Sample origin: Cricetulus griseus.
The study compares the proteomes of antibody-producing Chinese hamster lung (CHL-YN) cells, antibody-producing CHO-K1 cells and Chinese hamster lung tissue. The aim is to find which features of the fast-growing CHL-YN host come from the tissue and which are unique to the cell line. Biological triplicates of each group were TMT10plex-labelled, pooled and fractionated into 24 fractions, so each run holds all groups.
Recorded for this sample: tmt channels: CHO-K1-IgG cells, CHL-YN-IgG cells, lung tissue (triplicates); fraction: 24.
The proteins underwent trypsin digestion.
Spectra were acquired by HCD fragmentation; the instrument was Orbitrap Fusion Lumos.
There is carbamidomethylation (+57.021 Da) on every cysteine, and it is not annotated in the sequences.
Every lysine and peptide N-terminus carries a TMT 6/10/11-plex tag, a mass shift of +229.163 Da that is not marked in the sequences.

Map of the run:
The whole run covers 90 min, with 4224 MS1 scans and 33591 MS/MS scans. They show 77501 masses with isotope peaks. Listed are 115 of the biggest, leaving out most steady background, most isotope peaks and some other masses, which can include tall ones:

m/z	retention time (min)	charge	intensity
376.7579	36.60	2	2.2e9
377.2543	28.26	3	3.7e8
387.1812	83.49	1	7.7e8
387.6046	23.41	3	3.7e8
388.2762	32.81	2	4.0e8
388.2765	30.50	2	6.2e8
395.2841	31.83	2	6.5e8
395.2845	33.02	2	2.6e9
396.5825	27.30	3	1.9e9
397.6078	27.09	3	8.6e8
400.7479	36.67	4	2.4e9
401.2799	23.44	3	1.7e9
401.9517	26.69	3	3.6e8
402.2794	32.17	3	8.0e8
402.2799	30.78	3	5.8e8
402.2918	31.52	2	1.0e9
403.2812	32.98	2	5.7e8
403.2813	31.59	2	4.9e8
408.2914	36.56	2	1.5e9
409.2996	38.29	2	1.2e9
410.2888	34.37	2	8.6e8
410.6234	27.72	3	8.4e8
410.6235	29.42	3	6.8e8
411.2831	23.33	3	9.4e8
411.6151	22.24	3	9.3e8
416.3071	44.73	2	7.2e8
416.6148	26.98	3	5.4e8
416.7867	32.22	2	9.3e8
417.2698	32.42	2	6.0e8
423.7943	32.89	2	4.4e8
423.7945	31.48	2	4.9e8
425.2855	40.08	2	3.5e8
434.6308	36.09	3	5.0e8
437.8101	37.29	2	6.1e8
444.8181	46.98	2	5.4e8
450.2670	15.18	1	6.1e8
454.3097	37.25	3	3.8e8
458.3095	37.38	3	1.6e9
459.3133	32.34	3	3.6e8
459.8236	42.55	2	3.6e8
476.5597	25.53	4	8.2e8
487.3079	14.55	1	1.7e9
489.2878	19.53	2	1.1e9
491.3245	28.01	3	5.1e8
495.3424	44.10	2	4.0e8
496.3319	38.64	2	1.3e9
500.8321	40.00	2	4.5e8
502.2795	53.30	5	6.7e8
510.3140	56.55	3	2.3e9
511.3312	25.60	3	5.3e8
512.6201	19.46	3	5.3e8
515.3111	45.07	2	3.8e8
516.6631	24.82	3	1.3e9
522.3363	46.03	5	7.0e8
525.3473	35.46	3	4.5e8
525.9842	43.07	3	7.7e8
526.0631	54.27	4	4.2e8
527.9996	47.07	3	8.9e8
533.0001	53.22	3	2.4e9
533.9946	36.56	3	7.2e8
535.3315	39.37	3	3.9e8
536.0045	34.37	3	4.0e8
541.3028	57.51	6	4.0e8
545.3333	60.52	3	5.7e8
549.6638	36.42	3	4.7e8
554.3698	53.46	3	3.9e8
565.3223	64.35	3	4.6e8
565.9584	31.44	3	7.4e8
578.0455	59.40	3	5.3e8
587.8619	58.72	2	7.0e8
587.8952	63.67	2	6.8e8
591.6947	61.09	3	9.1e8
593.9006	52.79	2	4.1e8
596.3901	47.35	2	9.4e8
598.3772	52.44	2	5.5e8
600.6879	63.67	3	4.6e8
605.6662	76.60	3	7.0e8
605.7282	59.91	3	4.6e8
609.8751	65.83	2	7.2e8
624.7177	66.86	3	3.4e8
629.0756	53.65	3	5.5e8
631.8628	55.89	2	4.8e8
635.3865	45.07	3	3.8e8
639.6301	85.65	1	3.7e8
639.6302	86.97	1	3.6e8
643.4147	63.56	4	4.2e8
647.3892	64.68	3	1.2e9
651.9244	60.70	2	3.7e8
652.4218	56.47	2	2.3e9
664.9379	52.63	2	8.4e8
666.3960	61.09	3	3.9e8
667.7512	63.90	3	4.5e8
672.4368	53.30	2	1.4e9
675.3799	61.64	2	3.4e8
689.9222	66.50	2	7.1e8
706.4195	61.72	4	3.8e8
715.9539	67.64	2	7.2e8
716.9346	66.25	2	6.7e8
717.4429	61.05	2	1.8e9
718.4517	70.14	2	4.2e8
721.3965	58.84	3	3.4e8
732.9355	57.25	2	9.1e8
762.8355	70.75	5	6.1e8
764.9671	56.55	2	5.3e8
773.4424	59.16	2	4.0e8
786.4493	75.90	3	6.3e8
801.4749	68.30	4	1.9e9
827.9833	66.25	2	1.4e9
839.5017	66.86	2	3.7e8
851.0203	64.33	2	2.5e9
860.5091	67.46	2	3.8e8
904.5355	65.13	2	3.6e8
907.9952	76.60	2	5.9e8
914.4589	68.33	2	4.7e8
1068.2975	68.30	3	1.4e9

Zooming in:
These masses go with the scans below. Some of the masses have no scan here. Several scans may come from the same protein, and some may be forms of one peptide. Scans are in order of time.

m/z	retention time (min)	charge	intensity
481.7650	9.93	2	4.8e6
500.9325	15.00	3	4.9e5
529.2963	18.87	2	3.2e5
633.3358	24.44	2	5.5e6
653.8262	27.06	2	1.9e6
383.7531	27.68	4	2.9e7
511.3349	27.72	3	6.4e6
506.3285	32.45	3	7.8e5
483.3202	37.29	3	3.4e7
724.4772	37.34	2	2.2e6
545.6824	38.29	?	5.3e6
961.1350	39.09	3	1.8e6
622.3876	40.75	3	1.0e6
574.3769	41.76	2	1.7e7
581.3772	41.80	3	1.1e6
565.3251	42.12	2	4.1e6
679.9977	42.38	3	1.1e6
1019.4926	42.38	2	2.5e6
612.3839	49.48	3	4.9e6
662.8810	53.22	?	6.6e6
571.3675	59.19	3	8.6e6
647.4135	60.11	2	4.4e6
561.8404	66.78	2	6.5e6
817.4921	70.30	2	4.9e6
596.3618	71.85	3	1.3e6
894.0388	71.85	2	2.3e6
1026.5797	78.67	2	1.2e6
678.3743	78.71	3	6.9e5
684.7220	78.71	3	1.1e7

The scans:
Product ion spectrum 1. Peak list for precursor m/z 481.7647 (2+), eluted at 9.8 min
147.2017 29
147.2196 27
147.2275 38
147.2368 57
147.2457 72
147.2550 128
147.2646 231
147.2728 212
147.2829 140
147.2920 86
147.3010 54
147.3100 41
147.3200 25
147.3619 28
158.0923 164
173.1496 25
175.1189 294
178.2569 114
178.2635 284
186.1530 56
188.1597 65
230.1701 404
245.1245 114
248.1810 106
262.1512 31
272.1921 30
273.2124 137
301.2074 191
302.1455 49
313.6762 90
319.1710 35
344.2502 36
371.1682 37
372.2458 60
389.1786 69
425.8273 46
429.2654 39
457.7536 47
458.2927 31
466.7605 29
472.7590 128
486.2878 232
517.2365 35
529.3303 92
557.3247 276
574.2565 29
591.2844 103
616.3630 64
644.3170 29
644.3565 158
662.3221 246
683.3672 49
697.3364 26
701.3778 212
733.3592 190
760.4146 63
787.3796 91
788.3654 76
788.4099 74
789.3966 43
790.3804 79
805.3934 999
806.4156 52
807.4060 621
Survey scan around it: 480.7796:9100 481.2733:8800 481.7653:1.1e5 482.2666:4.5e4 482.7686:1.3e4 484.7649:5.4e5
Top candidate: AAGGASGSR [0.99]
Source protein: Ras-interacting protein 1 (Rasip1, A0A9J7G4S1)
Ions assigned: 158.09 y1-NH3, 175.12 y1, 230.17 tag ion, 245.12 y2-NH3, 262.15 y2, 273.21 a1, 301.21 b1, 302.15 y3-NH3, 319.17 y3, 344.25 a2, 372.25 b2, 389.18 y4-NH3, 429.27 b3, 458.29 a4, 472.76 p-H2O(2+), 486.29 b4, 517.24 y6-NH3, 529.33 a5, 557.32 b5, 574.26 y7-NH3, 591.28 y7, 616.36 a6, 644.32 y8-H2O, 644.36 b6, 662.32 y8, 683.37 b7-H2O, 701.38 b7, 760.41 a8, 788.41 b8

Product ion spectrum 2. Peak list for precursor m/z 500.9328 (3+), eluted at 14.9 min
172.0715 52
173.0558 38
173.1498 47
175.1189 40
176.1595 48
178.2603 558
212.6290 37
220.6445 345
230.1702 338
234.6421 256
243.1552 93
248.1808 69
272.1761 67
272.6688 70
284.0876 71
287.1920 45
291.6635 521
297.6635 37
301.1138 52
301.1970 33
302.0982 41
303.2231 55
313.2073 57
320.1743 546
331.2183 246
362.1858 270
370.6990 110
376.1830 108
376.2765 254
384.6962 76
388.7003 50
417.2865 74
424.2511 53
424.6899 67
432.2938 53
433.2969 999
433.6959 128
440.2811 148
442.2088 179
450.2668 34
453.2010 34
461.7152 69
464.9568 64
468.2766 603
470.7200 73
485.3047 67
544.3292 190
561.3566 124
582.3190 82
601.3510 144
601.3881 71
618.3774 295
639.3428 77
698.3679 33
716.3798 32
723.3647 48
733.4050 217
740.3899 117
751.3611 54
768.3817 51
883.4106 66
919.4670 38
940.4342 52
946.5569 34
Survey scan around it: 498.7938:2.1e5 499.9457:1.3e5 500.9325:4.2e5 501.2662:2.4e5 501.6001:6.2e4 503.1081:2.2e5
Top candidate: THNGEDGQGK [0.99]
Source protein: Cathepsin J (LOC100772318, G3IHL9)
Ions assigned: 172.07 int. NG, 173.06 int. DG, 230.17 tag ion, 234.64 b2(2+), 272.67 y3-NH3(2+), 284.09 int. GED-H2O, 291.66 b3(2+), 301.11 int. NGE, 302.10 int. GED, 303.22 a1, 320.17 b4(2+), 331.22 b1, 376.18 b5-NH3(2+), 376.28 y1, 384.70 b5(2+), 433.30 y2, 433.70 b6-NH3(2+), 440.28 a2, 442.21 b6(2+), 450.27 b2-H2O, 461.72 b7-H2O(2+), 468.28 b2, 470.72 b7(2+), 544.33 y3-NH3, 561.36 y3, 582.32 b3, 601.35 y4-NH3, 618.38 y4, 639.34 b4, 716.38 y5-NH3, 733.41 y5, 740.39 a5, 751.36 b5-NH3, 768.38 b5, 883.41 b6, 919.47 y7, 940.43 b7

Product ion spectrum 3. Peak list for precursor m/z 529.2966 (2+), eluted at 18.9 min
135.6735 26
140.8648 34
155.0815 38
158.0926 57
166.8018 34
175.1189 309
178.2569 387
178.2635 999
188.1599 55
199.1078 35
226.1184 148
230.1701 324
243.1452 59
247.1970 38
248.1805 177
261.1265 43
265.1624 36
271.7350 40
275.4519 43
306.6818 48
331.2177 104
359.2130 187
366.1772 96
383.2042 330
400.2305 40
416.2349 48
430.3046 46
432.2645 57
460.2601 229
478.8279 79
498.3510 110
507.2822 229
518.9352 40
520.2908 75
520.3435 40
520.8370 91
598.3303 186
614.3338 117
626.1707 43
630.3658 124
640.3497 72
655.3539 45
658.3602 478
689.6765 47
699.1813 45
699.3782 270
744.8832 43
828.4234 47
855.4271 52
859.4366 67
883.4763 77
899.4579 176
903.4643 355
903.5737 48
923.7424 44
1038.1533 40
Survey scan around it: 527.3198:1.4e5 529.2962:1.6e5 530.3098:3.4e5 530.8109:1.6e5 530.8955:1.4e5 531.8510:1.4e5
Top candidate: ETPTPQR [0.70]
Source protein: Bromodomain PHD finger transcription factor (A0A8C2MH82), if the peptide is right
Ions assigned: 158.09 y1-NH3, 175.12 y1, 230.17 tag ion, 331.22 a1, 359.21 b1, 383.20 y3-NH3, 400.23 y3, 432.26 a2, 460.26 b2, 520.29 p-H2O(2+), 598.33 y5, 630.37 a4, 640.35 b4-H2O, 658.36 b4, 699.38 y6, 883.48 b6

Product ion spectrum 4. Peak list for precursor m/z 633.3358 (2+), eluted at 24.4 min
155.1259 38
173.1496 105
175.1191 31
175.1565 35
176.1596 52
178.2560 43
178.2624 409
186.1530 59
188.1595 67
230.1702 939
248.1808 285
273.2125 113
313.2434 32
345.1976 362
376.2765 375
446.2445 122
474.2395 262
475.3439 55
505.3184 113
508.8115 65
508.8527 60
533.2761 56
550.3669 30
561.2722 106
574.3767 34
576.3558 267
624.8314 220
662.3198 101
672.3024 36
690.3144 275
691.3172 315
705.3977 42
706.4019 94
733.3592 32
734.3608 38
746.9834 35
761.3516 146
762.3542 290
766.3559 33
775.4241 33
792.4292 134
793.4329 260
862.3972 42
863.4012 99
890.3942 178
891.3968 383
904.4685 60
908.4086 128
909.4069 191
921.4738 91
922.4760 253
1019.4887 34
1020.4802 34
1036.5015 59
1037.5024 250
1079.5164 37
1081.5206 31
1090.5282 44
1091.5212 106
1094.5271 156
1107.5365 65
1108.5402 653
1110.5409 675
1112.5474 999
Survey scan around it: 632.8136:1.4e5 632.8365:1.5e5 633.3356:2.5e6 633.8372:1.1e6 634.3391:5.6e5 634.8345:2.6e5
Top candidate: DESEAEK [0.99]
Source protein: Protein RCC2 (Rcc2, A0A3L7I8Y1)
Ions assigned: 230.17 tag ion, 345.20 b1, 376.28 y1, 446.24 a2, 474.24 b2, 505.32 y2, 533.28 a3, 561.27 b3, 576.36 y3, 662.32 a4, 672.30 b4-H2O, 690.31 b4, 705.40 y4, 733.36 a5, 761.35 b5, 792.43 y5, 862.40 a6, 890.39 b6, 921.47 y6

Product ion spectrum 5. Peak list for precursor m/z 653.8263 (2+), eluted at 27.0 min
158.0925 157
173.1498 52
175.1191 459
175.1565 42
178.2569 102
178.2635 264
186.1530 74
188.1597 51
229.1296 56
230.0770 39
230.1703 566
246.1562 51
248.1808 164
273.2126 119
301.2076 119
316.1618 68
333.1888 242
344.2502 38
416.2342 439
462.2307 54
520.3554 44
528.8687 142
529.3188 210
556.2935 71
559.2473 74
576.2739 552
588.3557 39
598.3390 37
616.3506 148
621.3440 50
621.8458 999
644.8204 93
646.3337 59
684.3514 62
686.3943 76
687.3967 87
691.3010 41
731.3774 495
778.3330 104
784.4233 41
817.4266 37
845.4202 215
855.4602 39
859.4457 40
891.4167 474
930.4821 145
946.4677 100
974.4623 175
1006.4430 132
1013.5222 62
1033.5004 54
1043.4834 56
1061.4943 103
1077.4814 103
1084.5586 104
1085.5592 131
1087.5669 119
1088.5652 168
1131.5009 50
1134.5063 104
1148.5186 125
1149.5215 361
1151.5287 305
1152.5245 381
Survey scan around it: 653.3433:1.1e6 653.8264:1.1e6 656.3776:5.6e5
Top candidate: ADLSDNESAR [0.99]
Source protein: Protein FAM83A isoform X2 (LOC107977165, A0A9J7GJK6)
Ions assigned: 158.09 y1-NH3, 175.12 y1, 229.13 y2-NH3, 230.08 int. DN, 230.17 tag ion, 246.16 y2, 273.21 a1, 301.21 b1, 316.16 y3-NH3, 333.19 y3, 416.23 b2, 462.23 y4, 529.32 b3, 559.25 y5-NH3, 576.27 y5, 588.36 a4, 598.34 b4-H2O, 616.35 b4, 644.82 p-H2O(2+), 691.30 y6, 731.38 b5, 778.33 y7, 817.43 a6, 845.42 b6, 891.42 y8, 946.47 a7, 974.46 b7, 1006.44 y9, 1033.50 a8, 1043.48 b8-H2O, 1061.49 b8

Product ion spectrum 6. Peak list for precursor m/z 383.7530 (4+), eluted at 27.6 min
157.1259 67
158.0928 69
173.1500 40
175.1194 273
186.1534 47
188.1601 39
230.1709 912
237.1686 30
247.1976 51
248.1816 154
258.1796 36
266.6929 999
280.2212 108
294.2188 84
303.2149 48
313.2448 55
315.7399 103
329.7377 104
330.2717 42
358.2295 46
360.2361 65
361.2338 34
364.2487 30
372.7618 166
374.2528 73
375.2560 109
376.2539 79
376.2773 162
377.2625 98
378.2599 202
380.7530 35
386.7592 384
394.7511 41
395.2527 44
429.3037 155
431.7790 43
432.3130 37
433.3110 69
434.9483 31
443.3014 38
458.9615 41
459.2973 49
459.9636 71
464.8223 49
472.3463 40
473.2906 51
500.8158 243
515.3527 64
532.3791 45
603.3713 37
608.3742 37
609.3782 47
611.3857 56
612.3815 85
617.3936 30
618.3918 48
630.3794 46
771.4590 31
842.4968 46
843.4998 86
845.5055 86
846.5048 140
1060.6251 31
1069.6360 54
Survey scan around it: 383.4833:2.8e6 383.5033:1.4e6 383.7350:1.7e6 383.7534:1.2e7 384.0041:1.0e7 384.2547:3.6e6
Top candidate: KANLDKR [0.99]
Source protein: eIF5-mimic protein 1 (Bzw2, A0A3L7HHZ8)
Ions assigned: 158.09 y1-NH3, 175.12 y1, 230.17 tag ion, 258.18 y2-NH3(2+), 266.69 y2(2+), 294.22 b1(2+), 329.74 b2(2+), 380.75 y4(2+), 386.76 b3(2+), 443.30 b4(2+), 473.29 y6(2+), 500.82 b5(2+), 515.35 y2-NH3, 532.38 y2, 630.38 y3-NH3

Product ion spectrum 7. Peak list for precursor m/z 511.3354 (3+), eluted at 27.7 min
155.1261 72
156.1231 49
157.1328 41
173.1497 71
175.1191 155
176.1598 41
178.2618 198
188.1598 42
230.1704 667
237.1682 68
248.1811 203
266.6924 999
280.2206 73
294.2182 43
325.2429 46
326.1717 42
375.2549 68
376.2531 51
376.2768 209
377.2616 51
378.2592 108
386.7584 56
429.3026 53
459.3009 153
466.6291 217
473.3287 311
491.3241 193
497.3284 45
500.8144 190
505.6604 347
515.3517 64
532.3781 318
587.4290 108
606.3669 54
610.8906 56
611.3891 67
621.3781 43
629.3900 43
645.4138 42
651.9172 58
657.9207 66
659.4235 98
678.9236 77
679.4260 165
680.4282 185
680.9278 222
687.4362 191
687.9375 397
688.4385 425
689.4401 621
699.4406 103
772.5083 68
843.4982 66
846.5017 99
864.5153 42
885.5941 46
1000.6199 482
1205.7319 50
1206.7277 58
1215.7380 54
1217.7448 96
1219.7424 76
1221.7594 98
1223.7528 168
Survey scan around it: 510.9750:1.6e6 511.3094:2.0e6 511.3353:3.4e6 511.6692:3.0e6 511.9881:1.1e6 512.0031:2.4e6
Same neutral mass as scan 6, at another charge and at about the same time. Recurring here: that scan's b1(2+), b3(2+), b5(2+), y1, y2 and y2(2+).
Top candidate: KANLDKR [0.98]
Source protein: eIF5-mimic protein 1 (Bzw2, A0A3L7HHZ8)
Ions assigned: 175.12 y1, 230.17 tag ion, 266.69 y2(2+), 294.22 b1(2+), 386.76 b3(2+), 500.81 b5(2+), 505.66 p-NH3(3+), 515.35 y2-NH3, 532.38 y2, 587.43 b1, 629.39 y3-H2O, 772.51 b3, 885.59 b4, 1000.62 b5

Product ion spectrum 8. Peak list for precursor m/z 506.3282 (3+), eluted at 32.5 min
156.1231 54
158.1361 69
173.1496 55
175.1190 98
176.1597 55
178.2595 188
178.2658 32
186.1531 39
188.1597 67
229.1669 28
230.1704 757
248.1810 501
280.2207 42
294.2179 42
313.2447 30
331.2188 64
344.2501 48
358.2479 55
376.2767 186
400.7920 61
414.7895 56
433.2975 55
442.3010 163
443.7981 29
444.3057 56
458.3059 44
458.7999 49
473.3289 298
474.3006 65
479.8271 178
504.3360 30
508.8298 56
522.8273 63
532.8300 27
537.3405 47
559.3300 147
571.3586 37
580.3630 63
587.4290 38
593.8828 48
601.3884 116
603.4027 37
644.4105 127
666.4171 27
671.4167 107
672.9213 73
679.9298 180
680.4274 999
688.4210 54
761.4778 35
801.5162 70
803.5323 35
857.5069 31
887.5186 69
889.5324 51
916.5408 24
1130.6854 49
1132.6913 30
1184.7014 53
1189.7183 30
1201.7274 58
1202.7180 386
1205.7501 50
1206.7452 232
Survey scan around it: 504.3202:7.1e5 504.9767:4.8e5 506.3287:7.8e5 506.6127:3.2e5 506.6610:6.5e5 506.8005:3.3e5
Top candidate: TIDKQPK [0.99]
Source protein: Interferon-activable protein 204 isoform X2 (LOC100758550, A0A9J7G2X0)
Ions assigned: 230.17 tag ion, 331.22 b1, 376.28 y1, 444.31 b2, 458.80 b4(2+), 473.33 y2, 479.83 y4(2+), 522.83 b5(2+), 537.34 y5(2+), 559.33 b3, 571.36 b6(2+), 593.88 y6(2+), 601.39 y3

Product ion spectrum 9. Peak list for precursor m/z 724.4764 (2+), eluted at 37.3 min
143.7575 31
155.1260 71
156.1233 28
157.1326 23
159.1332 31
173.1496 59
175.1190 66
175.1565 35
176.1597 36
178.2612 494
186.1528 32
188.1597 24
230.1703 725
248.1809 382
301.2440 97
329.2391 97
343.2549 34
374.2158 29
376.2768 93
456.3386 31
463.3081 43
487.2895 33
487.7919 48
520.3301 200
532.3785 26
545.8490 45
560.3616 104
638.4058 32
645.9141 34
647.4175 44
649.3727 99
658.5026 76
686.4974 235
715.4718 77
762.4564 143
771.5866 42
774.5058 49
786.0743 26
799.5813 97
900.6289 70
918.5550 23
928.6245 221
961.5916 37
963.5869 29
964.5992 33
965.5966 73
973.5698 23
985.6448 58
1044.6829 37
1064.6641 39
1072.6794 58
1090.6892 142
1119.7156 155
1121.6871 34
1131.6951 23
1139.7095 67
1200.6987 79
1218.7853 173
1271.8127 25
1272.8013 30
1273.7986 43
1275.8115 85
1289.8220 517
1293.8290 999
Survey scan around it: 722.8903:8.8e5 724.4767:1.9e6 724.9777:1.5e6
Top candidate: VKLEGSK [0.99]
Source protein: Protein RCC2 (Rcc2, A0A3L7I8Y1)
Ions assigned: 230.17 tag ion, 301.24 a1, 329.24 b1, 376.28 y1, 463.31 y2, 520.33 y3, 560.36 y6(2+), 649.37 y4, 658.50 a2, 686.50 b2, 715.47 p-H2O(2+), 762.46 y5, 771.59 a3, 799.58 b3, 900.63 a4, 928.62 b4, 985.64 b5, 1044.68 a6, 1072.68 b6, 1119.72 y6

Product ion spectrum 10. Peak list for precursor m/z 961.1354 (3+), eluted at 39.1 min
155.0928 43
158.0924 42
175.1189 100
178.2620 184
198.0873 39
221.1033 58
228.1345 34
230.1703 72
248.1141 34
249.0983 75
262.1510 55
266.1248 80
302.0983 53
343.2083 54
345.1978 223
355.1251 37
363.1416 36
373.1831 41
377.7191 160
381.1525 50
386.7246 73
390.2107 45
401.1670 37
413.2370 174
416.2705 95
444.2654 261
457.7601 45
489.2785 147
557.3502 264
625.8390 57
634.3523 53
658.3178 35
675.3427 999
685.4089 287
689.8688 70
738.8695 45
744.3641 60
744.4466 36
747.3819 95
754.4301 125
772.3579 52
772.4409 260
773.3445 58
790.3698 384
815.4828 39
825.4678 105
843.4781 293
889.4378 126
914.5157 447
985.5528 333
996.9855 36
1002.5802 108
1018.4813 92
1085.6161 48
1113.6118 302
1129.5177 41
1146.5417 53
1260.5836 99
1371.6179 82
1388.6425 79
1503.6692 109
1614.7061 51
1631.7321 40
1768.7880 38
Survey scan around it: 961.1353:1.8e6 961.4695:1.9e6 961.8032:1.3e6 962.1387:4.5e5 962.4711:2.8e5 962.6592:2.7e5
Top candidate: DVLQSAAAQHQDQNQEVN[+0.9840]GEVQSR [0.99]
Source protein: Golgin subfamily A member 3 isoform X1 (Golga3, A0A9J7GW86)
Ions assigned: 158.09 y1-NH3, 175.12 y1, 228.13 int. VQ, 230.17 tag ion, 262.15 y2, 266.12 int. QH, 302.10 int. N[+0.9840]GE, 345.20 b1, 373.18 y3-NH3, 381.15 int. HQD, 390.21 y3, 401.17 int. EVN[+0.9840]G, 416.27 a2, 444.27 b2, 489.28 y4, 557.35 b3, 625.84 b10(2+), 658.32 y6-NH3, 675.34 y6, 685.41 b4, 689.87 b11(2+), 738.87 b12-NH3(2+), 744.45 a5, 747.38 b12(2+), 754.43 b5-H2O, 772.36 y7-H2O, 772.44 b5, 773.34 y7-NH3, 790.37 y7, 815.48 a6, 825.47 b6-H2O, 843.48 b6, 889.44 y8, 914.52 b7, 985.55 b8, 996.99 b16(2+), 1018.48 y9, 1085.62 a9, 1113.61 b9, 1129.52 y10-NH3, 1146.54 y10, 1260.58 y11, 1371.62 y12-NH3, 1388.64 y12, 1503.67 y13, 1614.71 y14-NH3, 1631.73 y14, 1768.79 y15

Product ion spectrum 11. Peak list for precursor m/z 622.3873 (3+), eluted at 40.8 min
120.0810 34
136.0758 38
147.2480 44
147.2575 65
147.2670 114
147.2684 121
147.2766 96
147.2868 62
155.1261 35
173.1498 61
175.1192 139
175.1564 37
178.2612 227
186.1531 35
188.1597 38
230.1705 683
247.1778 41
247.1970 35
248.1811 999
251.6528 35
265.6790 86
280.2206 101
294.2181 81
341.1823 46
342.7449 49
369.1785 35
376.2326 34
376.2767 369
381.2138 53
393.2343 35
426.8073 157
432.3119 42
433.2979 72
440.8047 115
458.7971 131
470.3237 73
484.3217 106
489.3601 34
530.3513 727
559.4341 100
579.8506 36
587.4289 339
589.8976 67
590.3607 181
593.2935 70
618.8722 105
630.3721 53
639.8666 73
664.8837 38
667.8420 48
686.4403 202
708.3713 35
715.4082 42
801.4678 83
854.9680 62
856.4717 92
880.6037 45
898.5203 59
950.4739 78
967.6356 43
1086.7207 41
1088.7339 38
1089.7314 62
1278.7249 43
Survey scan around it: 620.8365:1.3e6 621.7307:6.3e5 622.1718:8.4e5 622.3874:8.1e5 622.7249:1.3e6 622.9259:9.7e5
Top candidate: KPPVSPN[+0.9840]GVPGK [0.99]
Source protein: Actin filament-associated protein 1 (Afap1, A0A8C2MWP3)
Ions assigned: 230.17 tag ion, 265.68 y3(2+), 294.22 b1(2+), 342.74 b2(2+), 369.18 int. PN[+0.9840]GV, 376.28 y1, 381.21 int. PPVS, 433.30 y2, 440.80 b4(2+), 484.32 b5(2+), 530.35 y3, 559.43 a1, 587.43 b1, 590.36 b7(2+), 593.29 int. PPVSPN[+0.9840], 618.87 b8(2+), 639.87 y11(2+), 686.44 y5, 801.47 y6, 880.60 b4, 898.52 y7, 967.64 b5, 1278.72 y11

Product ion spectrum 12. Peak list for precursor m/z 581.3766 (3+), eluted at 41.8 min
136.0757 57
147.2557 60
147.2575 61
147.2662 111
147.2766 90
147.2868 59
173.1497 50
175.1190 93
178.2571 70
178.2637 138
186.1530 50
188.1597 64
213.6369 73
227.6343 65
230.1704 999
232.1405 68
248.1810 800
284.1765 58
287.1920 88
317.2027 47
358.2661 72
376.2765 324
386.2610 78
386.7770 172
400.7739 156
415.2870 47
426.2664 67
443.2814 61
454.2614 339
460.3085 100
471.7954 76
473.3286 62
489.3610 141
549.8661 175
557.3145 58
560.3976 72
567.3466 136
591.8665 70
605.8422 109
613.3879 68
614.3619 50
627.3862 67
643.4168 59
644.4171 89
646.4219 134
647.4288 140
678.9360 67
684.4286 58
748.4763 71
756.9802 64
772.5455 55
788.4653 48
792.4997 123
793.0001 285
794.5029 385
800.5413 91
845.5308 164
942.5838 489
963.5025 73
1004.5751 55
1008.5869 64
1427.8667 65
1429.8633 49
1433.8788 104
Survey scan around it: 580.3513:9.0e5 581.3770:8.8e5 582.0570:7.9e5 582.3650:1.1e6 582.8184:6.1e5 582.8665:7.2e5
Top candidate: GVGKPPTSALK [0.99]
Source protein: Bromodomain PHD finger transcription factor (A0A8C2MH82)
Ions assigned: 230.17 tag ion, 287.19 b1, 358.27 a2, 376.28 y1, 386.26 b2, 400.77 b4(2+), 415.29 a3, 443.28 b3, 471.80 y7(2+), 489.36 y2, 560.40 y3, 591.87 b8(2+), 627.39 b9(2+), 647.43 y4, 678.94 y9(2+), 748.48 y5, 772.55 a4, 800.54 b4, 845.53 y6, 942.58 y7

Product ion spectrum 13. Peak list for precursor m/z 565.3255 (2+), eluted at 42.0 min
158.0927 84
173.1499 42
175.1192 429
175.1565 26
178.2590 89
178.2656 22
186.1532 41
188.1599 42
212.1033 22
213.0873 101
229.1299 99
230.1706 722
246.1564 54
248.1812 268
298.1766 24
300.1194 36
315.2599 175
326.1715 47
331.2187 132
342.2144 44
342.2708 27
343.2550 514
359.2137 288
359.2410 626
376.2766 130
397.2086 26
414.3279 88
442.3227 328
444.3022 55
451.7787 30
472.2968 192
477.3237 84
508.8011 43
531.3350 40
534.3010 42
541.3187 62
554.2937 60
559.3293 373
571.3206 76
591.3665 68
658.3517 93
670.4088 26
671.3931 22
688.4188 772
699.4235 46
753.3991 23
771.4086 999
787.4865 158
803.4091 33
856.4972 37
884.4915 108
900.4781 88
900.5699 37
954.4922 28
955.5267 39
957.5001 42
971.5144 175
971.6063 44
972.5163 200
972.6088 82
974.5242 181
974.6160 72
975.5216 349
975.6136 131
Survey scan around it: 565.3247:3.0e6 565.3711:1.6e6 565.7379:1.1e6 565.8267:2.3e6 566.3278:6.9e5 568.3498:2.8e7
Top candidate: ELSPDIAR [0.99]
Source protein: Leucine rich repeat containing 47 (A0A8C2M7L6)
Ions assigned: 158.09 y1-NH3, 175.12 y1, 213.09 int. PD, 229.13 y2-NH3, 230.17 tag ion, 246.16 y2, 298.18 int. LSP, 300.12 int. SPD, 326.17 int. PDI, 331.22 a1, 342.21 y3-NH3, 359.21 b1, 359.24 y3, 397.21 int. PDIA, 444.30 a2, 472.30 b2, 531.34 a3, 541.32 b3-H2O, 554.29 y5-NH3, 559.33 b3, 571.32 y5, 658.35 y6, 753.40 b5-H2O, 771.41 b5, 856.50 a6, 884.49 b6, 955.53 b7

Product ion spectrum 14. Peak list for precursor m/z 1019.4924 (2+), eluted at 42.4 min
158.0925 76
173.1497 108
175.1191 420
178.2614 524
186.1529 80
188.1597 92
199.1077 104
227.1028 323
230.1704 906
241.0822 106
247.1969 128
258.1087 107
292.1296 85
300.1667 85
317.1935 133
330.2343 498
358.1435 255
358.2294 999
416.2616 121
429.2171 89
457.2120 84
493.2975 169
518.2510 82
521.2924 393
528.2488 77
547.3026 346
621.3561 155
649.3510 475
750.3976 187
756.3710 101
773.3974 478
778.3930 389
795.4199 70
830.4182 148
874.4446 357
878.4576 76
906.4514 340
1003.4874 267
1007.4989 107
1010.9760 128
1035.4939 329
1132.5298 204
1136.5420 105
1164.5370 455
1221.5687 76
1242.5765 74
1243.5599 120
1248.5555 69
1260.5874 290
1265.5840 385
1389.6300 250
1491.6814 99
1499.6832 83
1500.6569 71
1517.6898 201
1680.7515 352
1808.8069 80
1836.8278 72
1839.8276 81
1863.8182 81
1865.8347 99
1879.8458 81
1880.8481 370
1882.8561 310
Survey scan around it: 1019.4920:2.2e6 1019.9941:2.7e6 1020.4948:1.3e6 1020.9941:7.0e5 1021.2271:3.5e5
Top candidate: QYQEQEETPEMVAAR [0.99]
Source protein: Epidermal growth factor receptor kinase substrate 8 (H671_8g19417, A0A061I028)
Ions assigned: 158.09 y1-NH3, 175.12 y1, 199.11 int. TP, 227.10 int. PE, 230.17 tag ion, 258.11 int. QE, 292.13 int. YQ, 300.17 y3-NH3, 317.19 y3, 330.23 a1, 358.14 int. PEM, 358.23 b1, 416.26 y4, 429.22 y8-NH3(2+), 457.21 int. PEMV, 493.30 a2, 521.29 b2, 528.25 int. PEMVA, 547.30 y5, 621.36 a3, 649.35 b3, 750.40 a4, 756.37 y7-NH3, 773.40 y7, 778.39 b4, 874.44 y8, 878.46 a5, 906.45 b5, 1003.49 y9, 1007.50 a6, 1010.98 p-NH3(2+), 1035.49 b6, 1132.53 y10, 1136.54 a7, 1164.54 b7, 1242.58 y11-H2O, 1243.56 y11-NH3, 1248.56 b8-NH3, 1260.59 y11, 1265.58 b8, 1389.63 y12, 1491.68 b10, 1499.68 y13-H2O, 1500.66 y13-NH3, 1517.69 y13, 1680.75 y14

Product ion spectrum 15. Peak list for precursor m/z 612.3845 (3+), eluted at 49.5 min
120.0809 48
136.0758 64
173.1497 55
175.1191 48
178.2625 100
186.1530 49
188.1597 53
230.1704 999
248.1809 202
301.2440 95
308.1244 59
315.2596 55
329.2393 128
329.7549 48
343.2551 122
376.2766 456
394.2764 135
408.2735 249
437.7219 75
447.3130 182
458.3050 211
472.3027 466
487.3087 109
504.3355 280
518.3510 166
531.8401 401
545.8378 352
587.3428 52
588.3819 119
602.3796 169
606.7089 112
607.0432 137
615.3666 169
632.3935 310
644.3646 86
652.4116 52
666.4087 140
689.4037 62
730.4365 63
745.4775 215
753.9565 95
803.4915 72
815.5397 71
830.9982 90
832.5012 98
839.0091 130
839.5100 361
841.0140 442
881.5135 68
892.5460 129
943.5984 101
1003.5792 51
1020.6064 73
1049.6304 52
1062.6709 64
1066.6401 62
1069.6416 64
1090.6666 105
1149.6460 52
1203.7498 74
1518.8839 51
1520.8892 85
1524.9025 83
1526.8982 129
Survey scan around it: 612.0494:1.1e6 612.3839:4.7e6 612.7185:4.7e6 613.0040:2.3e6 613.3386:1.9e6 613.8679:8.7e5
Top candidate: VKEQFLQQK [0.99]
Source protein: Golgin subfamily A member 3 isoform X1 (Golga3, A0A9J7GW86)
Ions assigned: 120.08 imm. F, 230.17 tag ion, 301.24 a1, 329.24 b1, 376.28 y1, 408.27 b3(2+), 472.30 b4(2+), 487.31 y2-NH3, 504.34 y2, 545.84 b5(2+), 602.38 b6(2+), 606.71 p-NH3(3+), 607.04 p-NH3(3+) isotope, 615.37 y3-NH3, 632.39 y3, 666.41 b7(2+), 730.44 b8(2+), 745.48 y4, 753.96 y8(2+), 815.54 b3, 892.55 y5, 943.60 b4, 1003.58 y6-NH3, 1020.61 y6, 1062.67 a5, 1090.67 b5, 1149.65 y7, 1203.75 b6

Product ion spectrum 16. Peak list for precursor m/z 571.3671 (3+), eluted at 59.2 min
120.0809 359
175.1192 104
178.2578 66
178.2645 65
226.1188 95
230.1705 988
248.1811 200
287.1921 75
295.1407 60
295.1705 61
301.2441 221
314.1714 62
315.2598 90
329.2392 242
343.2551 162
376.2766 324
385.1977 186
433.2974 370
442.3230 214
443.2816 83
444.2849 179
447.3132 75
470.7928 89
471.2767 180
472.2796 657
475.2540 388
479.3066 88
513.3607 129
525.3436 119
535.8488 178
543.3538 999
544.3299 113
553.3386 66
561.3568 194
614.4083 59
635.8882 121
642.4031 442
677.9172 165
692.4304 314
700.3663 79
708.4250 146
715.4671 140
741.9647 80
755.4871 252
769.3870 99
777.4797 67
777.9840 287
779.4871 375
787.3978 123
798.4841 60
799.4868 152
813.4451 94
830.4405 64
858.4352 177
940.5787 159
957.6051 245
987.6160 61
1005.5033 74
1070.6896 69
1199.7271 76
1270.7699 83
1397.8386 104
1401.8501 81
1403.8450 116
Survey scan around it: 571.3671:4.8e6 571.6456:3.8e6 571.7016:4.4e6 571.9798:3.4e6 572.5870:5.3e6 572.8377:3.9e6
Top candidate: VLAELPQSLRK [0.99]
Source protein: Ras-related protein Rab-34 (Rab34, G3IGH9)
Ions assigned: 230.17 tag ion, 301.24 a1, 314.17 int. LAE, 329.24 b1, 376.28 y1, 442.32 b2, 470.79 y6-NH3(2+), 479.31 y6(2+), 513.36 b3, 535.85 y7(2+), 614.41 a4, 635.89 y9(2+), 642.40 b4, 692.43 y10(2+), 715.47 y4-NH3, 755.49 b5, 940.58 y6-NH3, 957.61 y6, 1070.69 y7, 1199.73 y8, 1270.77 y9
Likely also present: MNPQSAFFQGK [z=3] - 433.30 y2, 475.25 b2, 561.36 y3, 700.37 b4, 708.43 y4, 787.40 b5, 858.44 b6, 1005.50 b7

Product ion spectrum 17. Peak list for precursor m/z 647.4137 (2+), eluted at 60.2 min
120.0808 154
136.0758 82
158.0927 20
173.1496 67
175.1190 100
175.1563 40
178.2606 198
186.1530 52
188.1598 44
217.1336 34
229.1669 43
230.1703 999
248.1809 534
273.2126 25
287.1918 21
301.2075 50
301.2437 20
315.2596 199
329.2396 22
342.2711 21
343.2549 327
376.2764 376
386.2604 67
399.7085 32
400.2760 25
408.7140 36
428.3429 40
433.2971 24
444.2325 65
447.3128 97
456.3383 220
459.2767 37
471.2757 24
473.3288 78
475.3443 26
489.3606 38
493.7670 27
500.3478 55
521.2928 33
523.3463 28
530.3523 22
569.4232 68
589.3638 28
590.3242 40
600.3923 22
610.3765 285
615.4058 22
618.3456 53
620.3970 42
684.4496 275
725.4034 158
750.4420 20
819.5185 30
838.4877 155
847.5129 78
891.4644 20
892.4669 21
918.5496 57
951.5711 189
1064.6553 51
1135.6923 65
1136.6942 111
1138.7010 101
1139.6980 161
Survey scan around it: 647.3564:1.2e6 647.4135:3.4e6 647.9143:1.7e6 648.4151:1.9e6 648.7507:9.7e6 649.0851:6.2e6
Top candidate: IIIDYAK [0.99]
Source protein: Eukaryotic translation initiation factor 2D (I79_007610, G3HAZ8)
Ions assigned: 136.08 imm. Y, 230.17 tag ion, 315.26 a1, 343.25 b1, 376.28 y1, 428.34 a2, 447.31 y2, 456.34 b2, 569.42 b3, 610.38 y3, 684.45 b4, 725.40 y4, 819.52 a5, 838.49 y5, 847.51 b5, 918.55 b6, 951.57 y6

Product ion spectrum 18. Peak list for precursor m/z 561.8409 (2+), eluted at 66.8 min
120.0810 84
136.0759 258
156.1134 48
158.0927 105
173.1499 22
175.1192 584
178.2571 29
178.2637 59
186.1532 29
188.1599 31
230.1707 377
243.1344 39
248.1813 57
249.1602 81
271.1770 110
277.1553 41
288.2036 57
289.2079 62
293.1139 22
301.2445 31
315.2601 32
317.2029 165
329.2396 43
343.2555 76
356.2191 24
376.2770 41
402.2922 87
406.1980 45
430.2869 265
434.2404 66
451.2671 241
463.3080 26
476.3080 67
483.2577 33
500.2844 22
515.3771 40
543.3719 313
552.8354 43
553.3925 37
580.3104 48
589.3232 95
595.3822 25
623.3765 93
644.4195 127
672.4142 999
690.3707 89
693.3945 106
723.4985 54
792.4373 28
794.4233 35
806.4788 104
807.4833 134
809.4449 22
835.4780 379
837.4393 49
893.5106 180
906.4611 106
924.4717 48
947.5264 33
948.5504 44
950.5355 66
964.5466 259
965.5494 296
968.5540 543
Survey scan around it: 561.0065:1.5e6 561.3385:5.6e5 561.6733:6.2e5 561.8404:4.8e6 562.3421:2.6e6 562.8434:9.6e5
Top candidate: SILEYLR [0.95]
Source protein: Leucine rich repeat containing 47 (A0A8C2M7L6)
Ions assigned: 136.08 imm. Y, 158.09 y1-NH3, 175.12 y1, 230.17 tag ion, 243.13 int. LE, 249.16 int. YL-CO, 271.18 y2-NH3, 277.16 int. YL, 288.20 y2, 289.21 a1, 293.11 int. EY, 317.20 b1, 356.22 int. ILE, 402.29 a2, 406.20 int. LEY, 430.29 b2, 434.24 y3-NH3, 451.27 y3, 515.38 a3, 543.37 b3, 552.84 p-H2O(2+), 580.31 y4, 644.42 a4, 672.41 b4, 693.39 y5, 806.48 y6, 807.48 a5, 835.48 b5

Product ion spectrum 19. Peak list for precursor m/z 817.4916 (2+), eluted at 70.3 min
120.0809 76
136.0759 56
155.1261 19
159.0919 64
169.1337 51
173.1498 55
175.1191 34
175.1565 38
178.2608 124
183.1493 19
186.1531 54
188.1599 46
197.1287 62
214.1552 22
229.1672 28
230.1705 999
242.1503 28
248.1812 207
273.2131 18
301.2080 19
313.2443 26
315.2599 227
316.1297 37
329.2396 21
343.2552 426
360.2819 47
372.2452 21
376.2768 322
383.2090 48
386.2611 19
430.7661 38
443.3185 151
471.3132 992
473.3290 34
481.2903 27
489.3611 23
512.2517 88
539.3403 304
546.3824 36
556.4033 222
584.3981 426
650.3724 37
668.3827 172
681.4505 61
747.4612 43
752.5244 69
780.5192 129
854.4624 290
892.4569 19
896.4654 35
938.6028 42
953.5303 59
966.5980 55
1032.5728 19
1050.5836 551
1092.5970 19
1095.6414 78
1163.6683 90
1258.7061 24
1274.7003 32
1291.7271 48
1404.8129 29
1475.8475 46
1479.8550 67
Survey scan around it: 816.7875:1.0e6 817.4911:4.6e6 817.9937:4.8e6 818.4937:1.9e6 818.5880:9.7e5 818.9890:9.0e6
Top candidate: LQLPVWEYK [0.99]
Source protein: ATP-dependent RNA helicase DHX15 (Dhx15, A0A3L7INC4)
Ions assigned: 136.08 imm. Y, 159.09 imm. W, 169.13 int. PV-CO, 197.13 int. PV, 214.16 int. QL-CO, 230.17 tag ion, 242.15 int. QL, 315.26 a1, 316.13 int. WE, 343.26 b1, 376.28 y1, 383.21 int. PVW, 443.32 a2, 471.31 b2, 512.25 int. PVWE, 539.34 y2, 556.40 a3, 584.40 b3, 650.37 y3-H2O, 668.38 y3, 681.45 b4, 752.52 a5, 780.52 b5, 854.46 y4, 938.60 a6, 953.53 y5, 966.60 b6, 1032.57 y6-H2O, 1050.58 y6, 1095.64 b7, 1163.67 y7, 1258.71 b8, 1274.70 y8-NH3, 1291.73 y8

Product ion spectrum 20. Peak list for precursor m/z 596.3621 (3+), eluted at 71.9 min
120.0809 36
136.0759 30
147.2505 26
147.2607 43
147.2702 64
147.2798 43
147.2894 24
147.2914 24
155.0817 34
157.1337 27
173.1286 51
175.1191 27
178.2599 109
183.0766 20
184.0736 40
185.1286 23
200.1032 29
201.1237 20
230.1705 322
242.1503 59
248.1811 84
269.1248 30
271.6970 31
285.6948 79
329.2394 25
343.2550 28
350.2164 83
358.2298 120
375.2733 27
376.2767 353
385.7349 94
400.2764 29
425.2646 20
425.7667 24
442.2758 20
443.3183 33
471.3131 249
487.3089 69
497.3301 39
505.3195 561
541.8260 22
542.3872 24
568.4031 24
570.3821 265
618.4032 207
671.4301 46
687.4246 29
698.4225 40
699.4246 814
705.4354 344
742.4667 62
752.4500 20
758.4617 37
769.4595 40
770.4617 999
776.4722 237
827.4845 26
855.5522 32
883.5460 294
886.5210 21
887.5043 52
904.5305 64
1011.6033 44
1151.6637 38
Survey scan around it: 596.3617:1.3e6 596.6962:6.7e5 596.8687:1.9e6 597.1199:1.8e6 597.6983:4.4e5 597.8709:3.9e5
Top candidate: QLVEALQASLEK [0.99]
Source protein: Golgin subfamily A member 3 isoform X1 (Golga3, A0A9J7GW86)
Ions assigned: 157.13 int. AL-CO, 173.13 int. SL-CO, 185.13 int. AL, 200.10 int. QA, 201.12 int. SL, 230.17 tag ion, 242.15 int. LQ, 358.23 b1, 376.28 y1, 443.32 a2, 471.31 b2, 487.31 y2-H2O, 505.32 y2, 542.39 a3, 570.38 b3, 618.40 y3, 671.43 a4, 687.42 y4-H2O, 699.42 b4, 705.44 y4, 742.47 a5, 752.45 b5-H2O, 758.46 y5-H2O, 770.46 b5, 776.47 y5, 855.55 a6, 883.55 b6, 886.52 y6-H2O, 887.50 y6-NH3, 904.53 y6, 1011.60 b7, 1151.66 b9-H2O

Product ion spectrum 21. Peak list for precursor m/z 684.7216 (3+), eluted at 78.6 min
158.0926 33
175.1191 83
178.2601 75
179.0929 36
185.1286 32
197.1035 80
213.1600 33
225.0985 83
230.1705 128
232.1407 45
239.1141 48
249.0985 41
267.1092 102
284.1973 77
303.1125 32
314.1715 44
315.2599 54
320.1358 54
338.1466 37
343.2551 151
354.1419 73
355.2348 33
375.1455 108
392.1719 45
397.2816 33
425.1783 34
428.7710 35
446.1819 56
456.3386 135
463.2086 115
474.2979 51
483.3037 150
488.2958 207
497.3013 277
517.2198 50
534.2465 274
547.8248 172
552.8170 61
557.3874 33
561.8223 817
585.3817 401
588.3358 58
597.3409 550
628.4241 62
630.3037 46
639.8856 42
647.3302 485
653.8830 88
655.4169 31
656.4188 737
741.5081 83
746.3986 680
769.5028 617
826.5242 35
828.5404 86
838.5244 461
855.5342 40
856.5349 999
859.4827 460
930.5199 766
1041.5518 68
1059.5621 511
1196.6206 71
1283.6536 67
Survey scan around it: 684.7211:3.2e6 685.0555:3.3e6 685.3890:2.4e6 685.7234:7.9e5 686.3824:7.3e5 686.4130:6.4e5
Top candidate: LIEALSHEAIVLAACGR [0.99]
Source protein: Protein RCC2 (Rcc2, A0A3L7I8Y1)
Ions assigned: 158.09 y1-NH3, 175.12 y1, 185.13 int. AL, 197.10 int. SH-CO, 213.16 int. IV, 225.10 int. SH, 230.17 tag ion, 232.14 y2, 239.11 int. HE-CO, 249.10 int. HE-H2O, 267.11 int. HE, 284.20 int. AIV, 303.11 int. AAC, 314.17 int. IEA, 315.26 a1, 320.14 int. HEA-H2O, 338.15 int. HEA, 343.26 b1, 354.14 int. SHE, 355.23 int. VLAA, 375.15 y3-NH3, 392.17 y3, 397.28 int. AIVL, 425.18 int. SHEA, 446.18 y4-NH3, 456.34 b2, 463.21 y4, 488.30 b7-H2O(2+), 497.30 b7(2+), 517.22 y5-NH3, 534.25 y5, 552.82 b8-H2O(2+), 557.39 a3, 561.82 b8(2+), 585.38 b3, 588.34 b9-H2O(2+), 597.34 b9(2+), 628.42 a4, 630.30 y6-NH3, 647.33 y6, 653.88 b10(2+), 656.42 b4, 741.51 a5, 746.40 y7, 769.50 b5, 828.54 a6, 838.52 b6-H2O, 856.53 b6, 859.48 y8, 930.52 y9, 1041.55 y10-H2O, 1059.56 y10, 1196.62 y11, 1283.65 y12

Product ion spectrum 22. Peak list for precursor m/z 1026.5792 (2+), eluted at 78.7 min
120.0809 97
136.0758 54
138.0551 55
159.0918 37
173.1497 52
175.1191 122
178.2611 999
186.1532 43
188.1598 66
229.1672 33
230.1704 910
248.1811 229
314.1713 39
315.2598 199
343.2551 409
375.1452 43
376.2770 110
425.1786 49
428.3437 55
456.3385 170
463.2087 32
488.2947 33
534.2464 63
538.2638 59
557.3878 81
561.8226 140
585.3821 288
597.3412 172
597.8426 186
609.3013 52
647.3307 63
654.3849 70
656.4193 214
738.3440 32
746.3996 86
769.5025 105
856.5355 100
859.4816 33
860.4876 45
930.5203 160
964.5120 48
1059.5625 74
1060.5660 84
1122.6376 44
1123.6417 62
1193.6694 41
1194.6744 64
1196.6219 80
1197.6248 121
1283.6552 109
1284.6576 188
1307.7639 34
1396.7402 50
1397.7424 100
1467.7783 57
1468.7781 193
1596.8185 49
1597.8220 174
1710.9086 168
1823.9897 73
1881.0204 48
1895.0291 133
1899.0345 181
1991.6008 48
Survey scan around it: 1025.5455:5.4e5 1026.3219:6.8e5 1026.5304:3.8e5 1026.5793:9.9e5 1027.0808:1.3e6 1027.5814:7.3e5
Same neutral mass as scan 21, at another charge and at about the same time. The peaks in common include scan 21's y5, y6, y7, y8, y9, y10, y11 and y12.
Top candidate: LIEALSHEAIVLAACGR [0.99]
Source protein: Protein RCC2 (Rcc2, A0A3L7I8Y1)
Ions assigned: 175.12 y1, 230.17 tag ion, 314.17 int. IEA, 315.26 a1, 343.26 b1, 375.15 y3-NH3, 425.18 int. SHEA, 428.34 a2, 456.34 b2, 463.21 y4, 534.25 y5, 557.39 a3, 561.82 b8(2+), 585.38 b3, 597.34 b9(2+), 597.84 b9(2+) isotope, 647.33 y6, 656.42 b4, 746.40 y7, 769.50 b5, 856.54 b6, 859.48 y8, 930.52 y9, 1059.56 y10, 1060.57 y10 isotope, 1122.64 b8, 1193.67 b9, 1196.62 y11, 1283.66 y12, 1396.74 y13, 1467.78 y14, 1596.82 y15

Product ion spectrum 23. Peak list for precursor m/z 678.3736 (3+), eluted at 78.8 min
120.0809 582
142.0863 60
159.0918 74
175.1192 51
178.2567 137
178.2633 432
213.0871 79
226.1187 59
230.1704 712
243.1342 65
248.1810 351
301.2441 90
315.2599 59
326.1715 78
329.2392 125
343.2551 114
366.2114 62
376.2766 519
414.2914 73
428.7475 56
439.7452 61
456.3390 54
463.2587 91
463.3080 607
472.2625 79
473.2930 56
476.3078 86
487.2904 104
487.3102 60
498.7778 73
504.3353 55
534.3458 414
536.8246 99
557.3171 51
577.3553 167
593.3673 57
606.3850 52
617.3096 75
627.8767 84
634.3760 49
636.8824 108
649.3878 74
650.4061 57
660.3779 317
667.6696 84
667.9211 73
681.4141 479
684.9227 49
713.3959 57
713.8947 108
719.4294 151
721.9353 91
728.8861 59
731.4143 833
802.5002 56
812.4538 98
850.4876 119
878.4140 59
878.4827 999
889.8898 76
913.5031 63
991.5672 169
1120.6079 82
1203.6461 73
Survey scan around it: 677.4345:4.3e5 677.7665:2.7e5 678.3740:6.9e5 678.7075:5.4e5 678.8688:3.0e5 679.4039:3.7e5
Top candidate: LTSEAFIETMFASK [0.99]
Source protein: Xaa-Pro aminopeptidase 3 (Xpnpep3, A0A9J7JHD3)
Ions assigned: 120.08 imm. F, 230.17 tag ion, 243.13 int. IE, 315.26 a1, 343.26 b1, 376.28 y1, 463.31 y2, 534.35 y3, 660.38 b4, 681.41 y4, 731.41 b5, 812.45 y5, 850.49 a6, 878.48 b6, 913.50 y6, 991.57 b7, 1120.61 b8, 1203.65 b9-H2O

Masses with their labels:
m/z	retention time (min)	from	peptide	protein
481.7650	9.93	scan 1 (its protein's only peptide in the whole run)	AAGGASGSR	Rasip1 (rests on one peptide)
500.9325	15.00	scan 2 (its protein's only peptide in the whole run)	THNGEDGQGK	Cathepsin J (G3IHL9) (rests on one peptide)
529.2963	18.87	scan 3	ETPTPQR (uncertain)	Bromodomain PHD finger transcription factor (A0A8C2MH82), if the peptide is right
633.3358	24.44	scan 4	DESEAEK	Rcc2
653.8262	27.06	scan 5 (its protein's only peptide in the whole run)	ADLSDNESAR	Protein FAM83A isoform X2 (A0A9J7GJK6) (rests on one peptide)
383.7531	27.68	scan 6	KANLDKR	Bzw2
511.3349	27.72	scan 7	KANLDKR	Bzw2
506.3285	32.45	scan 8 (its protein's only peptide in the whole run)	TIDKQPK	Interferon-activable protein 204 isoform X2 (A0A9J7G2X0) (rests on one peptide)
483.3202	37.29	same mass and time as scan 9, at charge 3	VKLEGSK	Rcc2
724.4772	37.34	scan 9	VKLEGSK	Rcc2
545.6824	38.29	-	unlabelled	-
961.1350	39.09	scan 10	DVLQSAAAQHQDQNQEVN[+0.9840]GEVQSR	Golga3
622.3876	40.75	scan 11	KPPVSPN[+0.9840]GVPGK	Afap1
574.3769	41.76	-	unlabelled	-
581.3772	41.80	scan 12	GVGKPPTSALK	Bromodomain PHD finger transcription factor (A0A8C2MH82)
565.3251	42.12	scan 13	ELSPDIAR	Leucine rich repeat containing 47 (A0A8C2M7L6)
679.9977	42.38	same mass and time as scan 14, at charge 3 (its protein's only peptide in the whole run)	QYQEQEETPEMVAAR	Epidermal growth factor receptor kinase substrate 8 (A0A061I028) (rests on one peptide)
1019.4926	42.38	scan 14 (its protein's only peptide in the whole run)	QYQEQEETPEMVAAR	Epidermal growth factor receptor kinase substrate 8 (A0A061I028) (rests on one peptide)
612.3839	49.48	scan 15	VKEQFLQQK	Golga3
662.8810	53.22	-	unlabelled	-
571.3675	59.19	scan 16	VLAELPQSLRK	Rab34
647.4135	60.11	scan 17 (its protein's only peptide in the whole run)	IIIDYAK	Eukaryotic translation initiation factor 2D (G3HAZ8) (rests on one peptide)
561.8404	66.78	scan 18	SILEYLR	Leucine rich repeat containing 47 (A0A8C2M7L6)
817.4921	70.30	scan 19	LQLPVWEYK	Dhx15
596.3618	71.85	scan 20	QLVEALQASLEK	Golga3
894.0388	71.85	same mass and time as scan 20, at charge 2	QLVEALQASLEK	Golga3
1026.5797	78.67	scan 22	LIEALSHEAIVLAACGR	Rcc2
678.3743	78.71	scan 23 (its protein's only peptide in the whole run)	LTSEAFIETMFASK	Xpnpep3 (rests on one peptide)
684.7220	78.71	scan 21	LIEALSHEAIVLAACGR	Rcc2

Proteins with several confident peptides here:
- Scans 4, 9, 21 and 22: 3 peptides of Protein RCC2 (Rcc2, A0A3L7I8Y1). These scans cover residues 93-99, 193-209 and 500-506 of its 520 residues.
- Scans 10, 15 and 20: 3 peptides of Golgin subfamily A member 3 isoform X1 (Golga3, A0A9J7GW86). These scans cover residues 373-396, 851-859 and 1182-1193 of its 1501 residues.
- Scans 13 and 18: 2 peptides of Leucine rich repeat containing 47 (A0A8C2M7L6). These scans cover residues 254-261 and 314-320 of its 640 residues.